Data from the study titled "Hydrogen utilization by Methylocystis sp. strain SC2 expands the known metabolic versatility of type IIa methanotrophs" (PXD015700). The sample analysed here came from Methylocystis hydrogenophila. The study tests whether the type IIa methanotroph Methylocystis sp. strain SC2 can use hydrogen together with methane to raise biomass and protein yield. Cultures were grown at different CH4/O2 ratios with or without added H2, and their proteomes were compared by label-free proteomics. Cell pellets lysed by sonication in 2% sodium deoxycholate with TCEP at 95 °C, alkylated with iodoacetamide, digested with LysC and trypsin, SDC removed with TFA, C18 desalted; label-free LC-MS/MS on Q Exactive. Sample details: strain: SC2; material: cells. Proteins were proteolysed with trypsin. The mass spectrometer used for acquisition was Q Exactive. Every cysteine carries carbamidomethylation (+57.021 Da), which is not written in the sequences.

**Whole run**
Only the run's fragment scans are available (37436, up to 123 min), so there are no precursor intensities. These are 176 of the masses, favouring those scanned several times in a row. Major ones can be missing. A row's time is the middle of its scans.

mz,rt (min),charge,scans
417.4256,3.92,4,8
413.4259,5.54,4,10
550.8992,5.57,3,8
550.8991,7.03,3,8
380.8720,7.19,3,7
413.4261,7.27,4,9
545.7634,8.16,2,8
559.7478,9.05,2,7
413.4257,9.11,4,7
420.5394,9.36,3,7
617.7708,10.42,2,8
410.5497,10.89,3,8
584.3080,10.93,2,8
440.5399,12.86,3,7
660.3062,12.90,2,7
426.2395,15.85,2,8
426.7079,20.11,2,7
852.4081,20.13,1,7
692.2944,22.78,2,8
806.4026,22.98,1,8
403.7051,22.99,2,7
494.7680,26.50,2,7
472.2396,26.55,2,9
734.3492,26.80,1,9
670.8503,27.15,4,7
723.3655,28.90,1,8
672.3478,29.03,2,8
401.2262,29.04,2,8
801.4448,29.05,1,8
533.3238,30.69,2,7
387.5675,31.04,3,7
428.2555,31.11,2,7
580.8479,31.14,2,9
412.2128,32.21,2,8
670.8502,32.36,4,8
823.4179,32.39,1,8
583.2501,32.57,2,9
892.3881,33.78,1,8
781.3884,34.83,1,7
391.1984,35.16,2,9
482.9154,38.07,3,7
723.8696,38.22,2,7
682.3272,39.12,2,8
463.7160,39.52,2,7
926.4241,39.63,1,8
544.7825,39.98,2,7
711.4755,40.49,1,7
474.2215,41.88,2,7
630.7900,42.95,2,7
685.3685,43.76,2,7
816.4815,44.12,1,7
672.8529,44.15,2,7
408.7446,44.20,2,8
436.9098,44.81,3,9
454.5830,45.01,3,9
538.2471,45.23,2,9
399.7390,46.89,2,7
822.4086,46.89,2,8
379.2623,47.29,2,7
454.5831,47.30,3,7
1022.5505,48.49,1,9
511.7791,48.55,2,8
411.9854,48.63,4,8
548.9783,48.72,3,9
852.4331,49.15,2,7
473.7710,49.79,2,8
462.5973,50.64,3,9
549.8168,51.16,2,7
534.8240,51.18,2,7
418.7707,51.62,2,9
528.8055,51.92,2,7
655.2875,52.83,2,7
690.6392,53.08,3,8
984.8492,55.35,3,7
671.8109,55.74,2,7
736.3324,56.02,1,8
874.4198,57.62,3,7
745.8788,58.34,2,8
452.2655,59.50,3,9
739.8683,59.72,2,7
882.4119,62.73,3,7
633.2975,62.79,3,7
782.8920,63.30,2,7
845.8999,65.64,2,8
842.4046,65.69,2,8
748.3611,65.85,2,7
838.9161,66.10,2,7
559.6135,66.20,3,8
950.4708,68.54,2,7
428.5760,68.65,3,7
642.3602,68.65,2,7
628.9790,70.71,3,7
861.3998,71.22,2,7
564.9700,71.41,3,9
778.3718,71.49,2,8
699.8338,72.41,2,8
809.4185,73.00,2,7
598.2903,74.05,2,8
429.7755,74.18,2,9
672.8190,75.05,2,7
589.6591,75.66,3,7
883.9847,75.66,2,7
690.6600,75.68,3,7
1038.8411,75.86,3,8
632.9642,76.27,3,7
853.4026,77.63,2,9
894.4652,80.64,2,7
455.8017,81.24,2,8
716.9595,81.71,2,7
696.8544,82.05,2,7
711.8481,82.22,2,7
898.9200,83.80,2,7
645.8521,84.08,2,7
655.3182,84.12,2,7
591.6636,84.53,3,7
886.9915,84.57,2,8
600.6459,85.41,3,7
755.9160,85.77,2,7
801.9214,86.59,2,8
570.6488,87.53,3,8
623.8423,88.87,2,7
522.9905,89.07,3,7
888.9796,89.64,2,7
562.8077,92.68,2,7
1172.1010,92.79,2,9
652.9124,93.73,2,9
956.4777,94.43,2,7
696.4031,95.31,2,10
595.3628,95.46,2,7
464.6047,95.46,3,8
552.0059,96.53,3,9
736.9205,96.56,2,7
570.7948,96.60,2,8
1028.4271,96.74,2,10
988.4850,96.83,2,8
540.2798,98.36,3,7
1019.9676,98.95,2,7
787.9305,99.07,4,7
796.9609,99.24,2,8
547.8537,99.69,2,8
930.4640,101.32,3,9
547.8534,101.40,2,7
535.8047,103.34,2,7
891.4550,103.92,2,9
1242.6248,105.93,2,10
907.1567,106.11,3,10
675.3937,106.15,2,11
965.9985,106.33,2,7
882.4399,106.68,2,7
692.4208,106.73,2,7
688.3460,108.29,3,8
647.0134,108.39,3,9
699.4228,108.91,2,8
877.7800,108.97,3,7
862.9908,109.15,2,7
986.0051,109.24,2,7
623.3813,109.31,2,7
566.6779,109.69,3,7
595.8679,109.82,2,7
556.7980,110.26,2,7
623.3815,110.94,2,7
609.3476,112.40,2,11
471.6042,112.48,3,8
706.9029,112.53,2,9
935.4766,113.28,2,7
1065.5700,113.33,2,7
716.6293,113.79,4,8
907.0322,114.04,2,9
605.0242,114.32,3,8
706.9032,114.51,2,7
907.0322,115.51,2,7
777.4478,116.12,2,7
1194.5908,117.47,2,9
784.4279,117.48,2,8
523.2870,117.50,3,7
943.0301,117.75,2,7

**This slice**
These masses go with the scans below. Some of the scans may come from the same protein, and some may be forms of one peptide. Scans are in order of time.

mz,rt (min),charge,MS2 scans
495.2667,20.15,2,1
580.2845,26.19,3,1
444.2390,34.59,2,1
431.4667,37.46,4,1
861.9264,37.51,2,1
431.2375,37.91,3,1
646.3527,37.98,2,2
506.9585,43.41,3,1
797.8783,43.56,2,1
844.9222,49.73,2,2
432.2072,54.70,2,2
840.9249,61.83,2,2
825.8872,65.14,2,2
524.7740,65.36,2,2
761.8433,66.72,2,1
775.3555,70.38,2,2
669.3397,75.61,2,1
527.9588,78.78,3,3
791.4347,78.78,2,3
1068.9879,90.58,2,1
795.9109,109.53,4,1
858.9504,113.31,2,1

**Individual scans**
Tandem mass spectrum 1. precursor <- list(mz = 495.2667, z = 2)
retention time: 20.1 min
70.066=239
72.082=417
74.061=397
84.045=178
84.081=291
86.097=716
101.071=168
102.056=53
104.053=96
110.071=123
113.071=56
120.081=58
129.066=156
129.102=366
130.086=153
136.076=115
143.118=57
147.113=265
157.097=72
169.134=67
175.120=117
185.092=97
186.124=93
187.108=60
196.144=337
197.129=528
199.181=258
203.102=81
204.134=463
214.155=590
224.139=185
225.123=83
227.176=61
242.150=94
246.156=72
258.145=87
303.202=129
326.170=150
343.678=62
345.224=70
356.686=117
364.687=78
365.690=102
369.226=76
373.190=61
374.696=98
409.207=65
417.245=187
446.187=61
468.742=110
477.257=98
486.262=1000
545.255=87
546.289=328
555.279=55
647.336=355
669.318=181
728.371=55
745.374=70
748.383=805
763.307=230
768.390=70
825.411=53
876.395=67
Assigned peaks: V immonium 72.082 | T immonium 74.061 | E-H2O immonium 84.045 | K-NH3 immonium 84.081 | L/I immonium 86.097 | a1 101.071 | E immonium 102.056 | y1-H2O 129.102 | y1-NH3 130.086 | y1 147.113 | internal-VG 157.097 | internal-TT-H2O 185.092 | y2-H2O 186.124 | y2-NH3 187.108 | internal-TT 203.102 | y2 204.134 | a2 214.155 | b2-H2O 224.139 | b2-NH3 225.123 | b2 242.150 | y3 303.202 | b3-NH3 326.170 | y7-H2O(2+) 365.690 | y7(2+) 374.696 | y4 417.245 | internal-TTEN 446.187 | parent-H2O(2+) 486.262 | y5 546.289 | b5-H2O 555.279 | y6 647.336 | b6-H2O 669.318 | y7 748.383 | b7-H2O 768.390 | b8-H2O 825.411
Assignment: QITTENVGK (confidence 99%)

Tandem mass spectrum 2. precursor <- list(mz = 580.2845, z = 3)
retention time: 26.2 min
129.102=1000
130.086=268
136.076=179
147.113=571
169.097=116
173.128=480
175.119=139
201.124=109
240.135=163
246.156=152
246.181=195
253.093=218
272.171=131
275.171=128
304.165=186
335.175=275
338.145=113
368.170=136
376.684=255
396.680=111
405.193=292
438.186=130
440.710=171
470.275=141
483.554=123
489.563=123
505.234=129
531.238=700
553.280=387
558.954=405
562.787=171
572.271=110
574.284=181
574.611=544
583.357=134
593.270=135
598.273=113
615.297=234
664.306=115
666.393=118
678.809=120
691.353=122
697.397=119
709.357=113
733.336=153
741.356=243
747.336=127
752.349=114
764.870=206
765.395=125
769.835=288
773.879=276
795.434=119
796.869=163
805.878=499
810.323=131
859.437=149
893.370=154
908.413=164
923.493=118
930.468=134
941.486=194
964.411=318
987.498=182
Assigned peaks: y1-H2O 129.102 | y1-NH3 130.086 | y1 147.113 | internal-LS-CO 173.128 | internal-LS 201.124 | b2-H2O 240.135 | y2 246.181 | internal-DH 253.093 | b6-NH3(2+) 368.170 | b6(2+) 376.684 | b7-NH3(2+) 396.680 | b7(2+) 405.193 | b8(2+) 440.710 | y4 470.275 | b9(2+) 505.234 | parent-CH4SO(3+) 558.954 | y10(2+) 562.787 | parent-H2O(3+) 574.284 | parent-NH3(3+) 574.611 | y5 583.357 | b5-NH3 598.273 | b5 615.297 | y6-CH4SO 666.393 | b12(2+) 678.809 | y13-CH4SO(2+) 709.357 | y13(2+) 741.356 | b13(2+) 747.336 | b6 752.349 | y14-CH4SO(2+) 773.879 | y7-CH4SO 795.434 | b14(2+) 796.869 | y14(2+) 805.878 | y7 859.437 | y9-CH4SO 923.493 | y8 930.468 | y9 987.498
Assignment: KEELDHGAEM[+15.9949]LSHVK (confidence 99%)

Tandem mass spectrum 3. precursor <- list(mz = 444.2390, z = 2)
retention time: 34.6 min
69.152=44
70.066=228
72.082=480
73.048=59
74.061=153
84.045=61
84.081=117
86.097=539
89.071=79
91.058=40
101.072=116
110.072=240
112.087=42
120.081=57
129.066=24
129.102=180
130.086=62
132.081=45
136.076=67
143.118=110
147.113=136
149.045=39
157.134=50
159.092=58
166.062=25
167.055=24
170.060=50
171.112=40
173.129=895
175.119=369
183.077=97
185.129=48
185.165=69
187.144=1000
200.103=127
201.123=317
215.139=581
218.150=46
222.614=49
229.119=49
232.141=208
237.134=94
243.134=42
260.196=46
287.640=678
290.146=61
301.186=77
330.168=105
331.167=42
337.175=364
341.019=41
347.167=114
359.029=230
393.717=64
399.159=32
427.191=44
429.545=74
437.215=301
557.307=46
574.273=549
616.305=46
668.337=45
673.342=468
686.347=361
Assigned peaks: V immonium 72.082 | a1 74.061 | L/I immonium 86.097 | H immonium 110.072 | R-NH3 immonium 112.087 | F immonium 120.081 | y1 175.119 | a2 187.144 | b2 215.139 | internal-VH 237.134 | y4(2+) 287.640 | y2 290.146 | y5(2+) 337.175 | y6(2+) 393.717 | y3 437.215 | y4 574.273 | y5 673.342
Assignment: TLVHFDR (confidence 99%)

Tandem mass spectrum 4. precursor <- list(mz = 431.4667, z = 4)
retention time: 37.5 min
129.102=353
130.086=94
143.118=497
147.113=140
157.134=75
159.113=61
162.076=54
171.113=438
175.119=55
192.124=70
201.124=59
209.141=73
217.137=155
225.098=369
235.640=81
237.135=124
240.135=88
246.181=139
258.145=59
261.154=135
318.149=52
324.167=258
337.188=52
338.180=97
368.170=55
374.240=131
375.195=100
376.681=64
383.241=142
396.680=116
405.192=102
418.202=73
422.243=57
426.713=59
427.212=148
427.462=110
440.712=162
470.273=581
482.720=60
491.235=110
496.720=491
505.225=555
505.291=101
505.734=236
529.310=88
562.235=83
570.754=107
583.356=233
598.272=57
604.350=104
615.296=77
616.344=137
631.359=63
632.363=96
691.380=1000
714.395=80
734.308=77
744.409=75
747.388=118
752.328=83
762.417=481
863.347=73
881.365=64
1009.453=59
Compared with scan 2, the neutral mass is about 15.99 Da lighter. Shared peaks include that scan's b5, b6(2+), b7(2+), b8(2+), y1, y2, y4 and y5.
Assigned peaks: y1-H2O 129.102 | y1-NH3 130.086 | y1 147.113 | y3(2+) 192.124 | y4(2+) 235.640 | b2-H2O 240.135 | y2 246.181 | b2 258.145 | internal-SHV 324.167 | internal-LSH 338.180 | b6-NH3(2+) 368.170 | b6(2+) 376.681 | y3 383.241 | b7-NH3(2+) 396.680 | b7(2+) 405.192 | parent-NH3(4+) 427.212 | parent-NH3(4+) 13C 427.462 | b8(2+) 440.712 | y4 470.273 | b9-NH3(2+) 496.720 | b10-NH3(2+) 562.235 | b10(2+) 570.754 | y5 583.356 | b5-NH3 598.272 | b5 615.296 | y6 714.395 | b9 1009.453
Assignment: KEELDHGAEMLSHVK (confidence 99%)

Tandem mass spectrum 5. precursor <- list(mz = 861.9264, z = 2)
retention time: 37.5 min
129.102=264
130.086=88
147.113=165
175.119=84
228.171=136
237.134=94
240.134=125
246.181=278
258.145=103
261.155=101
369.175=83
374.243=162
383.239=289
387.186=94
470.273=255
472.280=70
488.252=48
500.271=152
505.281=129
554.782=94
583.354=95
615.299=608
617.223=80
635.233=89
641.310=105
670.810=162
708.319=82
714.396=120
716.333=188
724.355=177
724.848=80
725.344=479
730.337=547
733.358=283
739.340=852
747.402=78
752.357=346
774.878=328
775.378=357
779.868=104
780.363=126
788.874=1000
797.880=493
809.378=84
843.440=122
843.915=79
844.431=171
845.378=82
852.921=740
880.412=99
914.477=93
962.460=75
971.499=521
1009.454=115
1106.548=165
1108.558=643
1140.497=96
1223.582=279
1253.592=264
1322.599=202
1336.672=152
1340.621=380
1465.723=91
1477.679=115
Same neutral mass as scan 4, in a different charge state and at about the same time. Recurring here: that scan's b5, b9, y1, y2, y3, y4, y5 and y6.
Assigned peaks: y1-H2O 129.102 | y1-NH3 130.086 | y1 147.113 | y2-H2O 228.171 | internal-HV 237.134 | b2-H2O 240.134 | y2 246.181 | b2 258.145 | b3-H2O 369.175 | y3 383.239 | b3 387.186 | y4 470.273 | a4 472.280 | b4 500.271 | y10(2+) 554.782 | y5 583.354 | b5 615.299 | b12(2+) 670.810 | y6 714.396 | y13-H2O(2+) 724.355 | y13-NH3(2+) 724.848 | b13-H2O(2+) 730.337 | y13(2+) 733.358 | b13(2+) 739.340 | b6 752.357 | b14-H2O(2+) 779.868 | b14-NH3(2+) 780.363 | b14(2+) 788.874 | y14(2+) 797.880 | b7 809.378 | y7 843.440 | parent-H2O(2+) 852.921 | b8 880.412 | y8 914.477 | y9 971.499 | b9 1009.454 | y10 1108.558 | b10 1140.497 | y11 1223.582 | b11 1253.592 | b12-H2O 1322.599 | y12 1336.672 | b12 1340.621 | b13 1477.679
Assignment: KEELDHGAEMLSHVK (confidence 99%)

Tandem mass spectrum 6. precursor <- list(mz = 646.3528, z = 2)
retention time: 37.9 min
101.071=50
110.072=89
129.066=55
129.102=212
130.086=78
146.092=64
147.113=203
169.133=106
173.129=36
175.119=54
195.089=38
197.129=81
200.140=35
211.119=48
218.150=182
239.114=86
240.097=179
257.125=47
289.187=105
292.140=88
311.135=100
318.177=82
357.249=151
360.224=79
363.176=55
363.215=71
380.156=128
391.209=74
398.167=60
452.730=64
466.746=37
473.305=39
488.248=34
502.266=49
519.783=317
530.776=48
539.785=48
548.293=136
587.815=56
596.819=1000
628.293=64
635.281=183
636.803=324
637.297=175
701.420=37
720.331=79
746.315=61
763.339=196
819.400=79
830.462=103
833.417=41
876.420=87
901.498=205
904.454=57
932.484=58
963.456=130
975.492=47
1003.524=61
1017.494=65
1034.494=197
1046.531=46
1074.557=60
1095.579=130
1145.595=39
Assigned peaks: H immonium 110.072 | y1-H2O 129.102 | y1-NH3 130.086 | y1 147.113 | a2 169.133 | internal-GH 195.089 | b2 197.129 | y2-H2O 200.140 | y2 218.150 | y3 289.187 | internal-PGH 292.140 | y4 360.224 | internal-PGHA 363.176 | a4 363.215 | b4 391.209 | b9(2+) 466.746 | y5 473.305 | b10(2+) 502.266 | y10(2+) 519.783 | y11-NH3(2+) 539.785 | y11(2+) 548.293 | y12-H2O(2+) 587.815 | y12(2+) 596.819 | y7 701.420 | b7 720.331 | b8 819.400 | y8 830.462 | y9 901.498 | b9 932.484 | b10 1003.524 | b11 1074.557 | y11 1095.579 | b12 1145.595
Assignment: VPGHAEEVLAAAK (confidence 99%)

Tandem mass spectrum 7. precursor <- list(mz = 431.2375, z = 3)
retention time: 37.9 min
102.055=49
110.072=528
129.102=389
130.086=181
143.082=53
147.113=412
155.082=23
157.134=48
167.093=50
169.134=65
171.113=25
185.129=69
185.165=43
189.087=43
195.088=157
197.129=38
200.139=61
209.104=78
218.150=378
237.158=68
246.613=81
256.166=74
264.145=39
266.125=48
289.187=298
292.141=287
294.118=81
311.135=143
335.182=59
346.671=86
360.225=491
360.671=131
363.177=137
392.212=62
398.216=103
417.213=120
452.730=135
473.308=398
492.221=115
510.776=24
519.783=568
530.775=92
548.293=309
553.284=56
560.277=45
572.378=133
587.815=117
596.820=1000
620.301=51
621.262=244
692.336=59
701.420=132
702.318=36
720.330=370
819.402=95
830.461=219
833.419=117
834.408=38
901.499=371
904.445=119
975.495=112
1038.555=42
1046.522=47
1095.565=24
The same neutral mass as scan 6, at another charge and at about the same time. Shared peaks include that scan's y4, y5, y7, y8, y9, y10(2+), y11(2+) and y12(2+).
Assigned peaks: E immonium 102.055 | H immonium 110.072 | y1-H2O 129.102 | y1-NH3 130.086 | internal-AA 143.082 | y1 147.113 | internal-PG 155.082 | internal-LA-CO 157.134 | internal-GH-CO 167.093 | a2 169.134 | internal-LA 185.129 | internal-GH 195.088 | b2 197.129 | y2-H2O 200.139 | internal-HA 209.104 | y2 218.150 | y5(2+) 237.158 | internal-LAA 256.166 | internal-GHA 266.125 | y3 289.187 | internal-PGH 292.141 | y4 360.225 | b7(2+) 360.671 | internal-PGHA 363.177 | y12(3+) 398.216 | y5 473.308 | internal-PGHAE 492.221 | y10-H2O(2+) 510.776 | y10(2+) 519.783 | y11(2+) 548.293 | y6 572.378 | y12-H2O(2+) 587.815 | y12(2+) 596.820 | internal-PGHAEE 621.262 | a7 692.336 | y7 701.420 | b7-H2O 702.318 | b7 720.330 | b8 819.402 | y8 830.461 | y9 901.499 | y10 1038.555
Assignment: VPGHAEEVLAAAK (confidence 99%)

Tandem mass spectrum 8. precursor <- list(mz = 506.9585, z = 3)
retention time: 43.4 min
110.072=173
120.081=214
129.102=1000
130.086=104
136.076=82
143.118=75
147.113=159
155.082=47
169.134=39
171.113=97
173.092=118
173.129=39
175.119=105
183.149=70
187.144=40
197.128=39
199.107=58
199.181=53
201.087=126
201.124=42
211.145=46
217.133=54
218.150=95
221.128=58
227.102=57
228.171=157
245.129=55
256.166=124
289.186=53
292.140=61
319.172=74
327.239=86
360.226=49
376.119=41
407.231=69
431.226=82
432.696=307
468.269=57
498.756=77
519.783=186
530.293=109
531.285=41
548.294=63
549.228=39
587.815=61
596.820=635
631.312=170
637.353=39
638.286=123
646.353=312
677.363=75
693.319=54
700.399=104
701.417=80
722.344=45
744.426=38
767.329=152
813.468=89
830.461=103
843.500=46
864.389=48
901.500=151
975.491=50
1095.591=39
Against scan 6, this peptide measures about 227.16 Da heavier. Recurring here: scan 6's y3, y4, y7, y8, y9, y10(2+), y11(2+) and y12(2+).
Assigned peaks: H immonium 110.072 | y1-H2O 129.102 | y1-NH3 130.086 | y1 147.113 | y2-NH3 201.124 | b2-NH3 211.145 | y2 218.150 | b2 228.171 | internal-LAA 256.166 | y3 289.186 | internal-PGH 292.140 | b3 327.239 | y4 360.226 | y10(2+) 519.783 | y11(2+) 548.294 | y12-H2O(2+) 587.815 | y12(2+) 596.820 | y13-H2O(2+) 637.353 | y13(2+) 646.353 | y7 701.417 | y8 830.461 | y9 901.500
Assignment: VKVPGHAEEVLAAAK (confidence 99%)

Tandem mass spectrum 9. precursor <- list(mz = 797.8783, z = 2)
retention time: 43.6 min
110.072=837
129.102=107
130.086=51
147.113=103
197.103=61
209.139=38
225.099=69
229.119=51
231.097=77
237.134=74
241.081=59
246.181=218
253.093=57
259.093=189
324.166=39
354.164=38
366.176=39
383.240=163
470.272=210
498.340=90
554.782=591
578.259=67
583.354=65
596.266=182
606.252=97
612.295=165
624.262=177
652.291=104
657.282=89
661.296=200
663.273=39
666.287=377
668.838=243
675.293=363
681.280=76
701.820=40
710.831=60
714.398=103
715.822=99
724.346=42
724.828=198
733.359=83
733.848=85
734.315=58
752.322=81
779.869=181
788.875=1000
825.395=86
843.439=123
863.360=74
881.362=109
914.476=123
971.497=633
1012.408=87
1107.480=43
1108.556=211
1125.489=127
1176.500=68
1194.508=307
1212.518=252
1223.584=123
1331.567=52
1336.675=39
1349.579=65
Against scan 4, the neutral mass is about 128.10 Da lighter. Recurring here: that scan's y1, y2, y3, y4, y5 and y6. Moved by the same mass: scan 4's b9 to 881.362 (b8 here).
Assigned peaks: H immonium 110.072 | y1-H2O 129.102 | y1-NH3 130.086 | y1 147.113 | internal-SH-CO 197.103 | internal-HV-CO 209.139 | internal-SH 225.099 | internal-LD 229.119 | a2 231.097 | internal-HV 237.134 | b2-H2O 241.081 | y2 246.181 | internal-DH 253.093 | b2 259.093 | internal-SHV 324.166 | b3-H2O 354.164 | internal-LDH 366.176 | y3 383.240 | y4 470.272 | y10(2+) 554.782 | y5 583.354 | a5 596.266 | b5-H2O 606.252 | y11(2+) 612.295 | b5 624.262 | b6-H2O 663.273 | b12-H2O(2+) 666.287 | y12(2+) 668.838 | b12(2+) 675.293 | b6 681.280 | y6 714.398 | b13-H2O(2+) 715.822 | b13(2+) 724.828 | y13(2+) 733.359 | b7-H2O 734.315 | b7 752.322 | parent-H2O(2+) 788.875 | y7 843.439 | b8-H2O 863.360 | b8 881.362 | y8 914.476 | y9 971.497 | b9 1012.408 | b10-H2O 1107.480 | y10 1108.556 | b10 1125.489 | b11-H2O 1194.508 | b11 1212.518 | y11 1223.584 | b12-H2O 1331.567 | y12 1336.675 | b12 1349.579
Assignment: EELDHGAEMLSHVK (confidence 99%)

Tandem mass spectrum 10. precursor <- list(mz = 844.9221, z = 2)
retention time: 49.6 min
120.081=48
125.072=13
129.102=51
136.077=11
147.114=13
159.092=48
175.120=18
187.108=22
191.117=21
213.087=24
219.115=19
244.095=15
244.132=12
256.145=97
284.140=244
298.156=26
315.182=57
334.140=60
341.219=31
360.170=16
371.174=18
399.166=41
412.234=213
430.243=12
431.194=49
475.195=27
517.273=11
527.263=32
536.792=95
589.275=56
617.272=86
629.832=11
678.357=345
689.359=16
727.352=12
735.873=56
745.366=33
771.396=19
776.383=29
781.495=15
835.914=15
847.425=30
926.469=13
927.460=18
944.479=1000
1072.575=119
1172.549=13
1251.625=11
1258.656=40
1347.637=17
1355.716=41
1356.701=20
Assigned peaks: none made
Assignment: not identified

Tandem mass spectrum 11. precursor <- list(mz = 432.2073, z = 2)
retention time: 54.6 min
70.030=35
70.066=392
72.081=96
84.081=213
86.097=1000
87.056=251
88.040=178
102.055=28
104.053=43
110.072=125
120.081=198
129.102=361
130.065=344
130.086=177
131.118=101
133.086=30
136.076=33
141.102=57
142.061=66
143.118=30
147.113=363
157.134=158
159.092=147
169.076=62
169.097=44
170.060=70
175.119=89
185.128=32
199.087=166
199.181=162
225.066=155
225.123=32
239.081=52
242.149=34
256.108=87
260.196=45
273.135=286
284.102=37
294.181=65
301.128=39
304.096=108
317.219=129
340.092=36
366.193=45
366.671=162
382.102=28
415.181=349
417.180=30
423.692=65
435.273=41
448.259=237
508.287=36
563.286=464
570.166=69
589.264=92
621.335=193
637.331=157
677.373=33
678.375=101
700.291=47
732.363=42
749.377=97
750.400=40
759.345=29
Assigned peaks: K-NH3 immonium 84.081 | L/I immonium 86.097 | a1 87.056 | D immonium 88.040 | M immonium 104.053 | y1-H2O 129.102 | y1-NH3 130.086 | y1 147.113 | W immonium 159.092 | y2 260.196 | a2 273.135 | b2-NH3 284.102 | b2 301.128 | internal-DMG 304.096 | y3 317.219 | y6-NH3(2+) 366.671 | internal-DMGL 417.180 | parent-NH3(2+) 423.692 | y4 448.259 | y5 563.286
Assignment: NWDMGLK (confidence 99%)

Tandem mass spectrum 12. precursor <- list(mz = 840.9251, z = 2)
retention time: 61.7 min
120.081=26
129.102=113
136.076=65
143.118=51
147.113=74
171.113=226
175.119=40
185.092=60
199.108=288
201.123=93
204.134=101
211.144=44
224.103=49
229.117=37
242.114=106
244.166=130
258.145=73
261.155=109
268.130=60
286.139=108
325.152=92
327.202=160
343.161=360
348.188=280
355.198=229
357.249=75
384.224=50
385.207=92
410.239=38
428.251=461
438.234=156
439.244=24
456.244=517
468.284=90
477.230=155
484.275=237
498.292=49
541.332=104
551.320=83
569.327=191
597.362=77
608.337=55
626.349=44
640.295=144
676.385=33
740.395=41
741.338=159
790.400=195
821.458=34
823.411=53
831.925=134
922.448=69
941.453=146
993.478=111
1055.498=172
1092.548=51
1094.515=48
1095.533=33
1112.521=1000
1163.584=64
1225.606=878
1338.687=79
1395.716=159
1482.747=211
Assigned peaks: y1-H2O 129.102 | Y immonium 136.076 | y1 147.113 | a2 171.113 | internal-PS 185.092 | b2 199.108 | internal-VT 201.123 | y2 204.134 | internal-PSG-H2O 224.103 | internal-PSG 242.114 | a3 258.145 | y3 261.155 | b3-H2O 268.130 | b3 286.139 | b4-H2O 325.152 | b4 343.161 | y4 348.188 | internal-PSGI 355.198 | internal-IGNV 384.224 | a5 428.251 | b5-H2O 438.234 | b5 456.244 | internal-PSGII 468.284 | y5 477.230 | a6 541.332 | b6-H2O 551.320 | b6 569.327 | b7-H2O 608.337 | b7 626.349 | y6 640.295 | b8 740.395 | y7 741.338 | y16(2+) 790.400 | b9-H2O 821.458 | parent-H2O(2+) 831.925 | y9 941.453 | y10 1055.498 | y11-H2O 1094.515 | y11 1112.521 | y12 1225.606 | y13 1338.687 | y14 1395.716 | y15 1482.747
Assignment: TPSGIIGNVTTYESGGK (confidence 99%)

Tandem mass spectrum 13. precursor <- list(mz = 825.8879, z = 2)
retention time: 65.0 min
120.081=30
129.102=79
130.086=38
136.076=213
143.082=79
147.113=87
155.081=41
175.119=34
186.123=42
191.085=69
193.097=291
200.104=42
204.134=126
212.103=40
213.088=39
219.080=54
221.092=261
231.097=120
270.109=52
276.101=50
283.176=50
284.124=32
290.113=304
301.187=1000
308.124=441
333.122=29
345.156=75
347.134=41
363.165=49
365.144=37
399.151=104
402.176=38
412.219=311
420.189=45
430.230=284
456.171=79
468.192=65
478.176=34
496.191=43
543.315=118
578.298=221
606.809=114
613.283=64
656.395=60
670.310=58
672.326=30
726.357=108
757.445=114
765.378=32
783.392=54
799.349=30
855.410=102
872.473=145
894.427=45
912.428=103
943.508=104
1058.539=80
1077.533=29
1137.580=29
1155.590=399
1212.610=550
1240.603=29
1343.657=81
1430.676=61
Assigned peaks: y1-H2O 129.102 | y1-NH3 130.086 | Y immonium 136.076 | y1 147.113 | internal-GP 155.081 | y2-H2O 186.123 | internal-SM-CO 191.085 | a2 193.097 | y2 204.134 | internal-PD 213.088 | internal-SM 219.080 | b2 221.092 | internal-GPD 270.109 | internal-SMG 276.101 | y3-H2O 283.176 | internal-PDA 284.124 | b3-H2O 290.113 | y3 301.187 | b3 308.124 | internal-PDAD 399.151 | y4-H2O 412.219 | y4 430.230 | a5 468.192 | b5-H2O 478.176 | b5 496.191 | y5 543.315 | y11(2+) 578.298 | y12(2+) 606.809 | internal-PDADTL 613.283 | y6 656.395 | y13(2+) 672.326 | y7 757.445 | y8 872.473 | y9 943.508 | y10 1058.539 | y11-H2O 1137.580 | y11 1155.590 | y12 1212.610 | y13 1343.657 | y14 1430.676
Assignment: GYSMGPDADTLIEPGK (confidence 99%)

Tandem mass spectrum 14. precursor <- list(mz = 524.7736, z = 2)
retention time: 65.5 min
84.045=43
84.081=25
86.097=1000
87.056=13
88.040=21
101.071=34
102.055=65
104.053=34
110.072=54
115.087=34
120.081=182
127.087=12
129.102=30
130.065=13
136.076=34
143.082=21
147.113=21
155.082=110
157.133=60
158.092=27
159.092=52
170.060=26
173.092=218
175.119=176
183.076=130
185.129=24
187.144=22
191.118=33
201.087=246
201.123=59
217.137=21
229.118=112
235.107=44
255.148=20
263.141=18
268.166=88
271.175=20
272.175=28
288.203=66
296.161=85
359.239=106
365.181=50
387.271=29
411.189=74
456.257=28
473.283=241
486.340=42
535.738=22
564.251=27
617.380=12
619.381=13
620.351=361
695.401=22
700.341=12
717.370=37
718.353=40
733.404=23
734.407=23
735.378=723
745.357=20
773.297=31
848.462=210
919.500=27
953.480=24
Assigned peaks: E-H2O immonium 84.045 | L/I immonium 86.097 | N immonium 87.056 | D immonium 88.040 | a1 102.055 | F immonium 120.081 | internal-AI-CO 157.133 | y1-NH3 158.092 | a2 173.092 | y1 175.119 | b2-H2O 183.076 | internal-AI 185.129 | b2 201.087 | internal-ID-CO 201.123 | internal-ID 229.118 | y2-NH3 271.175 | y2 288.203 | b3-H2O 296.161 | y3 359.239 | b4-H2O 411.189 | y4-NH3 456.257 | y4 473.283 | y5 620.351 | y6-H2O 717.370 | y6-NH3 718.353 | y6 735.378 | y7 848.462 | y8 919.500
Assignment: EAIDFNALR (confidence 99%)

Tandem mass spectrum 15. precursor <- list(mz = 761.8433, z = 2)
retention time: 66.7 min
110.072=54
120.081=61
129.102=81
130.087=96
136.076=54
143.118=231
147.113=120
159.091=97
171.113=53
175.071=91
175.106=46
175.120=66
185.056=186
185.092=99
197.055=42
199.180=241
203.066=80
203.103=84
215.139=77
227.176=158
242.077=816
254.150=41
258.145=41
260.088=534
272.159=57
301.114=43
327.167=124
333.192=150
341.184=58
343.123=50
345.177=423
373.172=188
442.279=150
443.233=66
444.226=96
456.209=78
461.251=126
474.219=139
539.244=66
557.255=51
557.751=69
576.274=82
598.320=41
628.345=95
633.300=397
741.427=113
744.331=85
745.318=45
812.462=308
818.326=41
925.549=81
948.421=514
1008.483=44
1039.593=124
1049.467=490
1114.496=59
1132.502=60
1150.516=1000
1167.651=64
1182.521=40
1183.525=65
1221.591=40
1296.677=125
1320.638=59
Assigned peaks: y1-H2O 129.102 | y1-NH3 130.087 | internal-GI-CO 143.118 | y1 147.113 | W immonium 159.091 | internal-GI 171.113 | a2 175.071 | internal-TT-CO 175.106 | b2-H2O 185.056 | internal-TT-H2O 185.092 | b2 203.066 | internal-TT 203.103 | internal-IT 215.139 | b3-H2O 242.077 | internal-GIT-H2O 254.150 | internal-SGI 258.145 | b3 260.088 | internal-GIT 272.159 | internal-GDQ 301.114 | y2 333.192 | a4 345.177 | b4 373.172 | y3-NH3 444.226 | b5-H2O 456.209 | y3 461.251 | b5 474.219 | b6-H2O 557.255 | y4 576.274 | y5 633.300 | y6-H2O 744.331 | y6-NH3 745.318 | y7 948.421 | y8 1049.467 | y9-H2O 1132.502 | y9 1150.516
Assignment: DSGITTWEGDQWK (confidence 99%)

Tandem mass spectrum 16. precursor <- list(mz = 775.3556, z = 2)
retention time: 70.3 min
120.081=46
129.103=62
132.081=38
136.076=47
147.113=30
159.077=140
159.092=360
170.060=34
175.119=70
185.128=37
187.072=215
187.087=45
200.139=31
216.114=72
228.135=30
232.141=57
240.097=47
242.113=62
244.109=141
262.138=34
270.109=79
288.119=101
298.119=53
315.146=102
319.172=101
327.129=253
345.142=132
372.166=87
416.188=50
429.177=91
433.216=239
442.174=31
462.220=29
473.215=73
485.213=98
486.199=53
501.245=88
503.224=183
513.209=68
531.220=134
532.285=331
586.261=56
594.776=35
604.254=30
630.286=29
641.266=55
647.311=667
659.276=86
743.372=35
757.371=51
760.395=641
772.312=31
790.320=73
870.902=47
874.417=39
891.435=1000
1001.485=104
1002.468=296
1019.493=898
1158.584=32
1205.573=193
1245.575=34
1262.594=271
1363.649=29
Assigned peaks: a2 159.077 | W immonium 159.092 | y1 175.119 | b2 187.072 | internal-GW-CO 216.114 | y2 232.141 | internal-GW 244.109 | b3-H2O 270.109 | b3 288.119 | internal-WQ 315.146 | y3 319.172 | b4-H2O 327.129 | b4 345.142 | internal-GWQ 372.166 | y4-NH3 416.188 | y4 433.216 | internal-TGWQ 473.215 | y9-H2O(2+) 501.245 | a5 503.224 | b5-H2O 513.209 | b5 531.220 | y5 532.285 | y10-NH3(2+) 594.776 | y6-NH3 630.286 | b6-H2O 641.266 | y6 647.311 | b6 659.276 | y7-NH3 743.372 | y7 760.395 | b7-H2O 772.312 | b7 790.320 | y8-NH3 874.417 | y8 891.435 | y9-H2O 1001.485 | y9-NH3 1002.468 | y9 1019.493 | y10 1205.573 | y11-NH3 1245.575 | y11 1262.594 | y12 1363.649
Assignment: DATGWQMIDVNSGR (confidence 99%)

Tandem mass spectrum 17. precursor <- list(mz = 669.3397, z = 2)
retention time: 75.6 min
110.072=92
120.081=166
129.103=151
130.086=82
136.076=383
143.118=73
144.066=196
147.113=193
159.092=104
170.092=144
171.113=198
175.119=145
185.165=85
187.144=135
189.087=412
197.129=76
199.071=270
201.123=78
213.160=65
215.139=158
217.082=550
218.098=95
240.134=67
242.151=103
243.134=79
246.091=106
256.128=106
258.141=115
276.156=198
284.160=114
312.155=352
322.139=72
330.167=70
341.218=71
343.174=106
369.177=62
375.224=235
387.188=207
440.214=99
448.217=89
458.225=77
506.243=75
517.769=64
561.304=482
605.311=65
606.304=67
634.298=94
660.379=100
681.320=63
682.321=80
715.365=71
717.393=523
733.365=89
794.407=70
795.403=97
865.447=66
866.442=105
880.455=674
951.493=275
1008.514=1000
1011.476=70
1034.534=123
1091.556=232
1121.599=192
Assigned peaks: y1-H2O 129.103 | y1-NH3 130.086 | Y immonium 136.076 | internal-LG-CO 143.118 | y1 147.113 | W immonium 159.092 | internal-LG 171.113 | internal-TL-CO 187.144 | a2 189.087 | internal-TL-H2O 197.129 | b2-H2O 199.071 | internal-TL 215.139 | b2 217.082 | internal-LGA 242.151 | y2-H2O 258.141 | y2 276.156 | b3-H2O 312.155 | b3 330.167 | internal-GVW 343.174 | b4-H2O 369.177 | y3 375.224 | b4 387.188 | b5-H2O 440.214 | b5 458.225 | internal-YGVW 506.243 | y4 561.304 | y6 717.393 | y7 880.455 | y8 951.493 | y9 1008.514 | y10 1121.599
Assignment: DTLGAYGVWVEK (confidence 99%)

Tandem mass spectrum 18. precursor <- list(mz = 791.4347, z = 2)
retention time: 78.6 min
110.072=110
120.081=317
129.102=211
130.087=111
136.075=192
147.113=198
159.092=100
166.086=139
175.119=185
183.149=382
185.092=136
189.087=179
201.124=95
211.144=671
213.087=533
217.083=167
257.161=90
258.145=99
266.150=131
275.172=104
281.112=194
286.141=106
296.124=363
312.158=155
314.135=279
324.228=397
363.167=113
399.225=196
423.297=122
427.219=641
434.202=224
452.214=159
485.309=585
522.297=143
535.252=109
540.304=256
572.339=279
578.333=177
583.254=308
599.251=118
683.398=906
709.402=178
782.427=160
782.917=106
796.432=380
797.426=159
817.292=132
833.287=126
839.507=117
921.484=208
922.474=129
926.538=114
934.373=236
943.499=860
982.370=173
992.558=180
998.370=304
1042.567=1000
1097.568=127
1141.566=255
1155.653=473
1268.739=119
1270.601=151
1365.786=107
Assigned peaks: H immonium 110.072 | F immonium 120.081 | y1-H2O 129.102 | y1-NH3 130.087 | y1 147.113 | internal-PL-CO 183.149 | internal-SP 185.092 | a2 189.087 | internal-PL 211.144 | b2 217.083 | y2-H2O 257.161 | y2-NH3 258.145 | y2 275.172 | a3 286.141 | b3-H2O 296.124 | b3 314.135 | internal-PLI 324.228 | a4 399.225 | internal-PLIV 423.297 | b4 427.219 | y4 485.309 | b5-H2O 522.297 | b5 540.304 | y5 572.339 | y10(2+) 578.333 | y12(2+) 683.398 | y6 709.402 | parent-H2O(2+) 782.427 | parent-NH3(2+) 782.917 | y7 796.432 | y8 943.499 | y9 1042.567 | b10 1097.568 | y10 1155.653 | y11 1268.739 | y12 1365.786
Assignment: DTPLIVFSHSPLQK (confidence 99%)

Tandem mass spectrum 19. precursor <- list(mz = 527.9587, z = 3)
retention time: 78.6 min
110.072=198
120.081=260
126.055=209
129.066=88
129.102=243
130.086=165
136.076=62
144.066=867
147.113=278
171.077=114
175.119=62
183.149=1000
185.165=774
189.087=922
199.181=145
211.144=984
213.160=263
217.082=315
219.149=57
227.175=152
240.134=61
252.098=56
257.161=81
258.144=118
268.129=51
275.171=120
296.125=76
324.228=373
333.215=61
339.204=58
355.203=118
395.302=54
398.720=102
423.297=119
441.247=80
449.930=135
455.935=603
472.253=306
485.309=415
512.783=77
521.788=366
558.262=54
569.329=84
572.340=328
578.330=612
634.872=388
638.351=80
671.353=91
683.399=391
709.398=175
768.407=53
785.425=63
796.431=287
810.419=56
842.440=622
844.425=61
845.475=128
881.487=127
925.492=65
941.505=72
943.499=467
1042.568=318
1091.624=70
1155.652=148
Same neutral mass as scan 18, in a different charge state and at about the same time. Recurring here: scan 18's y5, y6, y7, y8, y9, y10, y10(2+) and y12(2+).
Assigned peaks: H immonium 110.072 | F immonium 120.081 | y1-H2O 129.102 | y1-NH3 130.086 | y1 147.113 | internal-PL-CO 183.149 | internal-IV-CO 185.165 | a2 189.087 | internal-LI-CO 199.181 | internal-PL 211.144 | internal-IV 213.160 | b2 217.082 | internal-LI 227.175 | y2-H2O 257.161 | y2-NH3 258.144 | y2 275.171 | b3-H2O 296.125 | internal-PLI 324.228 | internal-PLQ 339.204 | y6(2+) 355.203 | y7(2+) 398.720 | internal-PLIV 423.297 | y12(3+) 455.935 | y8(2+) 472.253 | y4 485.309 | y9-H2O(2+) 512.783 | y9(2+) 521.788 | y10-H2O(2+) 569.329 | y5 572.340 | y10(2+) 578.330 | y11(2+) 634.872 | y12(2+) 683.399 | y6 709.398 | y7 796.431 | y8-H2O 925.492 | y8 943.499 | y9 1042.568 | y10 1155.652
Assignment: DTPLIVFSHSPLQK (confidence 99%)

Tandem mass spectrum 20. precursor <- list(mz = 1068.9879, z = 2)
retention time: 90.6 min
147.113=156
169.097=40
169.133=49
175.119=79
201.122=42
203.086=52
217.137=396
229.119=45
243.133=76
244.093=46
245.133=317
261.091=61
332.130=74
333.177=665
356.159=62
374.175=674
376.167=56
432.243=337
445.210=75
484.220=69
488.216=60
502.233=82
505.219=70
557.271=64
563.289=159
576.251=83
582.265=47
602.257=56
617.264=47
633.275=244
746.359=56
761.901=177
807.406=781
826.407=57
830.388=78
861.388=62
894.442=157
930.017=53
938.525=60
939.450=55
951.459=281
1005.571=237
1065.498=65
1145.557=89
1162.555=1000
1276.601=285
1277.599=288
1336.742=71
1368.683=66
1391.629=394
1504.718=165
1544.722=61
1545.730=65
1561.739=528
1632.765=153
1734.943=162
Assigned peaks: y1 147.113 | internal-LD-CO 201.122 | internal-MA 203.086 | a2 217.137 | internal-LD 229.119 | internal-LE 243.133 | b2 245.133 | internal-EM 261.091 | internal-EMA 332.130 | y3 333.177 | b3-H2O 356.159 | b3 374.175 | internal-PFM 376.167 | y4 432.243 | internal-LEMA 445.210 | b4 505.219 | y5 563.289 | b5 576.251 | b6 633.275 | b7 746.359 | y7 807.406 | b8 861.388 | y8 894.442 | y9 951.459 | y10 1065.498 | y11 1162.555 | y12 1276.601 | y12 13C 1277.599 | y13 1391.629 | y14 1504.718 | y15-NH3 1544.722 | y15-NH3 13C 1545.730 | y15 1561.739 | y16 1632.765
Assignment: MLEMAGLDNPNGSPFMVGEK (confidence 99%)

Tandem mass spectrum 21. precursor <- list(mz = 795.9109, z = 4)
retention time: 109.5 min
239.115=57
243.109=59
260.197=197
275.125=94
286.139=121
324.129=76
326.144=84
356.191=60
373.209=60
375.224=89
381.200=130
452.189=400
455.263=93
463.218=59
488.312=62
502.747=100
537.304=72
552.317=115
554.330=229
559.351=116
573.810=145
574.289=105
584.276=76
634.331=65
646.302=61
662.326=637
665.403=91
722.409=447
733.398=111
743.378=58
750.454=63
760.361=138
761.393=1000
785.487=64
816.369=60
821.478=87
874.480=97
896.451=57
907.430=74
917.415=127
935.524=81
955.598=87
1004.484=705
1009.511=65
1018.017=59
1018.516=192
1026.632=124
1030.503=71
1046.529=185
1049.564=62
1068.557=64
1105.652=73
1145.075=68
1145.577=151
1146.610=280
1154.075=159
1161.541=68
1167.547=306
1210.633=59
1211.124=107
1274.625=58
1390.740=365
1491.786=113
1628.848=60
Assigned peaks: internal-HT 239.115 | y2 260.197 | b6(2+) 275.125 | internal-IGD 286.139 | b3 324.129 | internal-PNN 326.144 | y3 375.224 | b8(2+) 381.200 | b5 452.189 | internal-YALD 463.218 | y4 488.312 | y5 559.351 | y10(2+) 573.810 | a7 634.331 | b7 662.326 | y6 722.409 | a8 733.398 | b8-H2O 743.378 | b8 761.393 | y7 821.478 | b9 874.480 | y8 935.524 | y17-H2O(2+) 1009.511 | b19(2+) 1018.017 | y17(2+) 1018.516 | b11 1046.529 | y9 1049.564 | y20-H2O(2+) 1145.075 | y20-H2O(2+) 13C 1145.577 | y10 1146.610 | y20(2+) 1154.075 | y21(2+) 1210.633 | y12 1390.740 | y13 1491.786 | y14 1628.848
Assignment: GHEGAPLVIGDVMYLHTPFPNNVYALDLK (confidence 99%)
Looks chimeric with: VLQNVPVIGANIYPFWGGSPEK (3+, m/z 795.76): y3 373.209 | b4 455.263 | b5 554.330 | b7 750.454 | y7 760.361 | y8 907.430 | y9 1004.484 | y10 1167.547

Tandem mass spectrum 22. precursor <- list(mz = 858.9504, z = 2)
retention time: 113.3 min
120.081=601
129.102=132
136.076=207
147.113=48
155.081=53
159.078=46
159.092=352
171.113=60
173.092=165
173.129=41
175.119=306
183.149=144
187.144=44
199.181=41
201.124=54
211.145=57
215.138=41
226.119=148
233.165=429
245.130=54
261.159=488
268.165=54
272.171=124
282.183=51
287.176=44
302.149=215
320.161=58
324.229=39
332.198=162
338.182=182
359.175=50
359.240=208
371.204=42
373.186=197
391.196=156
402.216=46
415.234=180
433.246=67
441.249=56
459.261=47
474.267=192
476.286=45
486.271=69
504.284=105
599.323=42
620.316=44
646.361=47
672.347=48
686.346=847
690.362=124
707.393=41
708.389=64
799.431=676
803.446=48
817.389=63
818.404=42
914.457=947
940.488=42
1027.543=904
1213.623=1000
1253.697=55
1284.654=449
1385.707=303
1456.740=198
Assigned peaks: F immonium 120.081 | internal-AT-H2O 155.081 | W immonium 159.092 | internal-AT 173.092 | y1 175.119 | internal-LP-CO 183.149 | internal-LP 211.145 | a2 233.165 | b2 261.159 | internal-FAT-H2O 302.149 | internal-FAT 320.161 | b3 332.198 | y3 359.240 | internal-FATA 391.196 | b4-H2O 415.234 | b4 433.246 | y4 474.267 | a5 476.286 | b5-H2O 486.271 | b5 504.284 | b6-H2O 672.347 | y6 686.346 | b6 690.362 | y7 799.431 | b7 803.446 | y8 914.457 | y9 1027.543 | y10 1213.623 | y11 1284.654 | y12 1385.707 | y13 1456.740
Assignment: IFATAWLDLPDDALR (confidence 99%)

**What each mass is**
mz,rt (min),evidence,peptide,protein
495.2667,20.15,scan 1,QITTENVGK,"PQQ-dependent dehydrogenase, methanol/ethanol family (A0A3G8M8R4)"
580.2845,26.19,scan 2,KEELDHGAEM[+15.9949]LSHVK,Serine/threonine protein phosphatase (A0A3G8M474)
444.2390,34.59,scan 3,TLVHFDR,"PQQ-dependent dehydrogenase, methanol/ethanol family (A0A3G8M8R4)"
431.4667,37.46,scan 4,KEELDHGAEMLSHVK,Serine/threonine protein phosphatase (A0A3G8M474)
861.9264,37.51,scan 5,KEELDHGAEMLSHVK,Serine/threonine protein phosphatase (A0A3G8M474)
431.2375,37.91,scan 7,VPGHAEEVLAAAK,thioredoxin-dependent peroxiredoxin (A0ABX6EDY5)
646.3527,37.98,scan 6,VPGHAEEVLAAAK,thioredoxin-dependent peroxiredoxin (A0ABX6EDY5)
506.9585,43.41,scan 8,VKVPGHAEEVLAAAK,thioredoxin-dependent peroxiredoxin (A0ABX6EDY5)
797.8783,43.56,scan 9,EELDHGAEMLSHVK,Serine/threonine protein phosphatase (A0A3G8M474)
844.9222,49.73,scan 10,unlabelled,-
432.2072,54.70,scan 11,NWDMGLK,Serine/threonine protein phosphatase (A0A3G8M474)
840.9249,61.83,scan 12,TPSGIIGNVTTYESGGK,"PQQ-dependent dehydrogenase, methanol/ethanol family (A0A3G8M8R4)"
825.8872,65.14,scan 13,GYSMGPDADTLIEPGK,"PQQ-dependent dehydrogenase, methanol/ethanol family (A0A3G8M8R4)"
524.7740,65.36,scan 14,EAIDFNALR,thioredoxin-dependent peroxiredoxin (A0ABX6EDY5)
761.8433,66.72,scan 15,DSGITTWEGDQWK,"PQQ-dependent dehydrogenase, methanol/ethanol family (A0A3G8M8R4)"
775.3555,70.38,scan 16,DATGWQMIDVNSGR,Serine/threonine protein phosphatase (A0A3G8M474)
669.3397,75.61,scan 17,DTLGAYGVWVEK,a variant or close relative of thioredoxin-dependent peroxiredoxin (A0ABX6EDY5)
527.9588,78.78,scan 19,DTPLIVFSHSPLQK,Serine/threonine protein phosphatase (A0A3G8M474)
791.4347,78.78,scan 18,DTPLIVFSHSPLQK,Serine/threonine protein phosphatase (A0A3G8M474)
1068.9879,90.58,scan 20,MLEMAGLDNPNGSPFMVGEK,Serine/threonine protein phosphatase (A0A3G8M474)
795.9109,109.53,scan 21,GHEGAPLVIGDVMYLHTPFPNNVYALDLK,"PQQ-dependent dehydrogenase, methanol/ethanol family (A0A3G8M8R4)"
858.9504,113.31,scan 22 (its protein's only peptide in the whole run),IFATAWLDLPDDALR,Ni/Fe hydrogenase subunit alpha (A0ABX6EES7) (rests on one peptide)

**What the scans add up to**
- Scans 1, 3, 12, 13, 15 and 21: 6 peptides of PQQ-dependent dehydrogenase, methanol/ethanol family (EHO51_13105, A0A3G8M8R4, Methylocystis rosea). These scans cover residues 51-59, 73-101, 213-228, 239-251, 339-345 and 532-548 of its 602 residues.
- Scans 2, 4, 5, 9, 11, 16, 18, 19 and 20: 6 peptides of Serine/threonine protein phosphatase (EHO51_08630, A0A3G8M474, Methylocystis rosea). These scans cover residues 60-66, 94-108, 170-189, 204-217 and 302-315 of its 357 residues.
- Scans 6, 7, 8, 14 and 17: 4 peptides of thioredoxin-dependent peroxiredoxin (F7D13_02850, A0ABX6EDY5, Methylocystis rosea) or of its close relatives.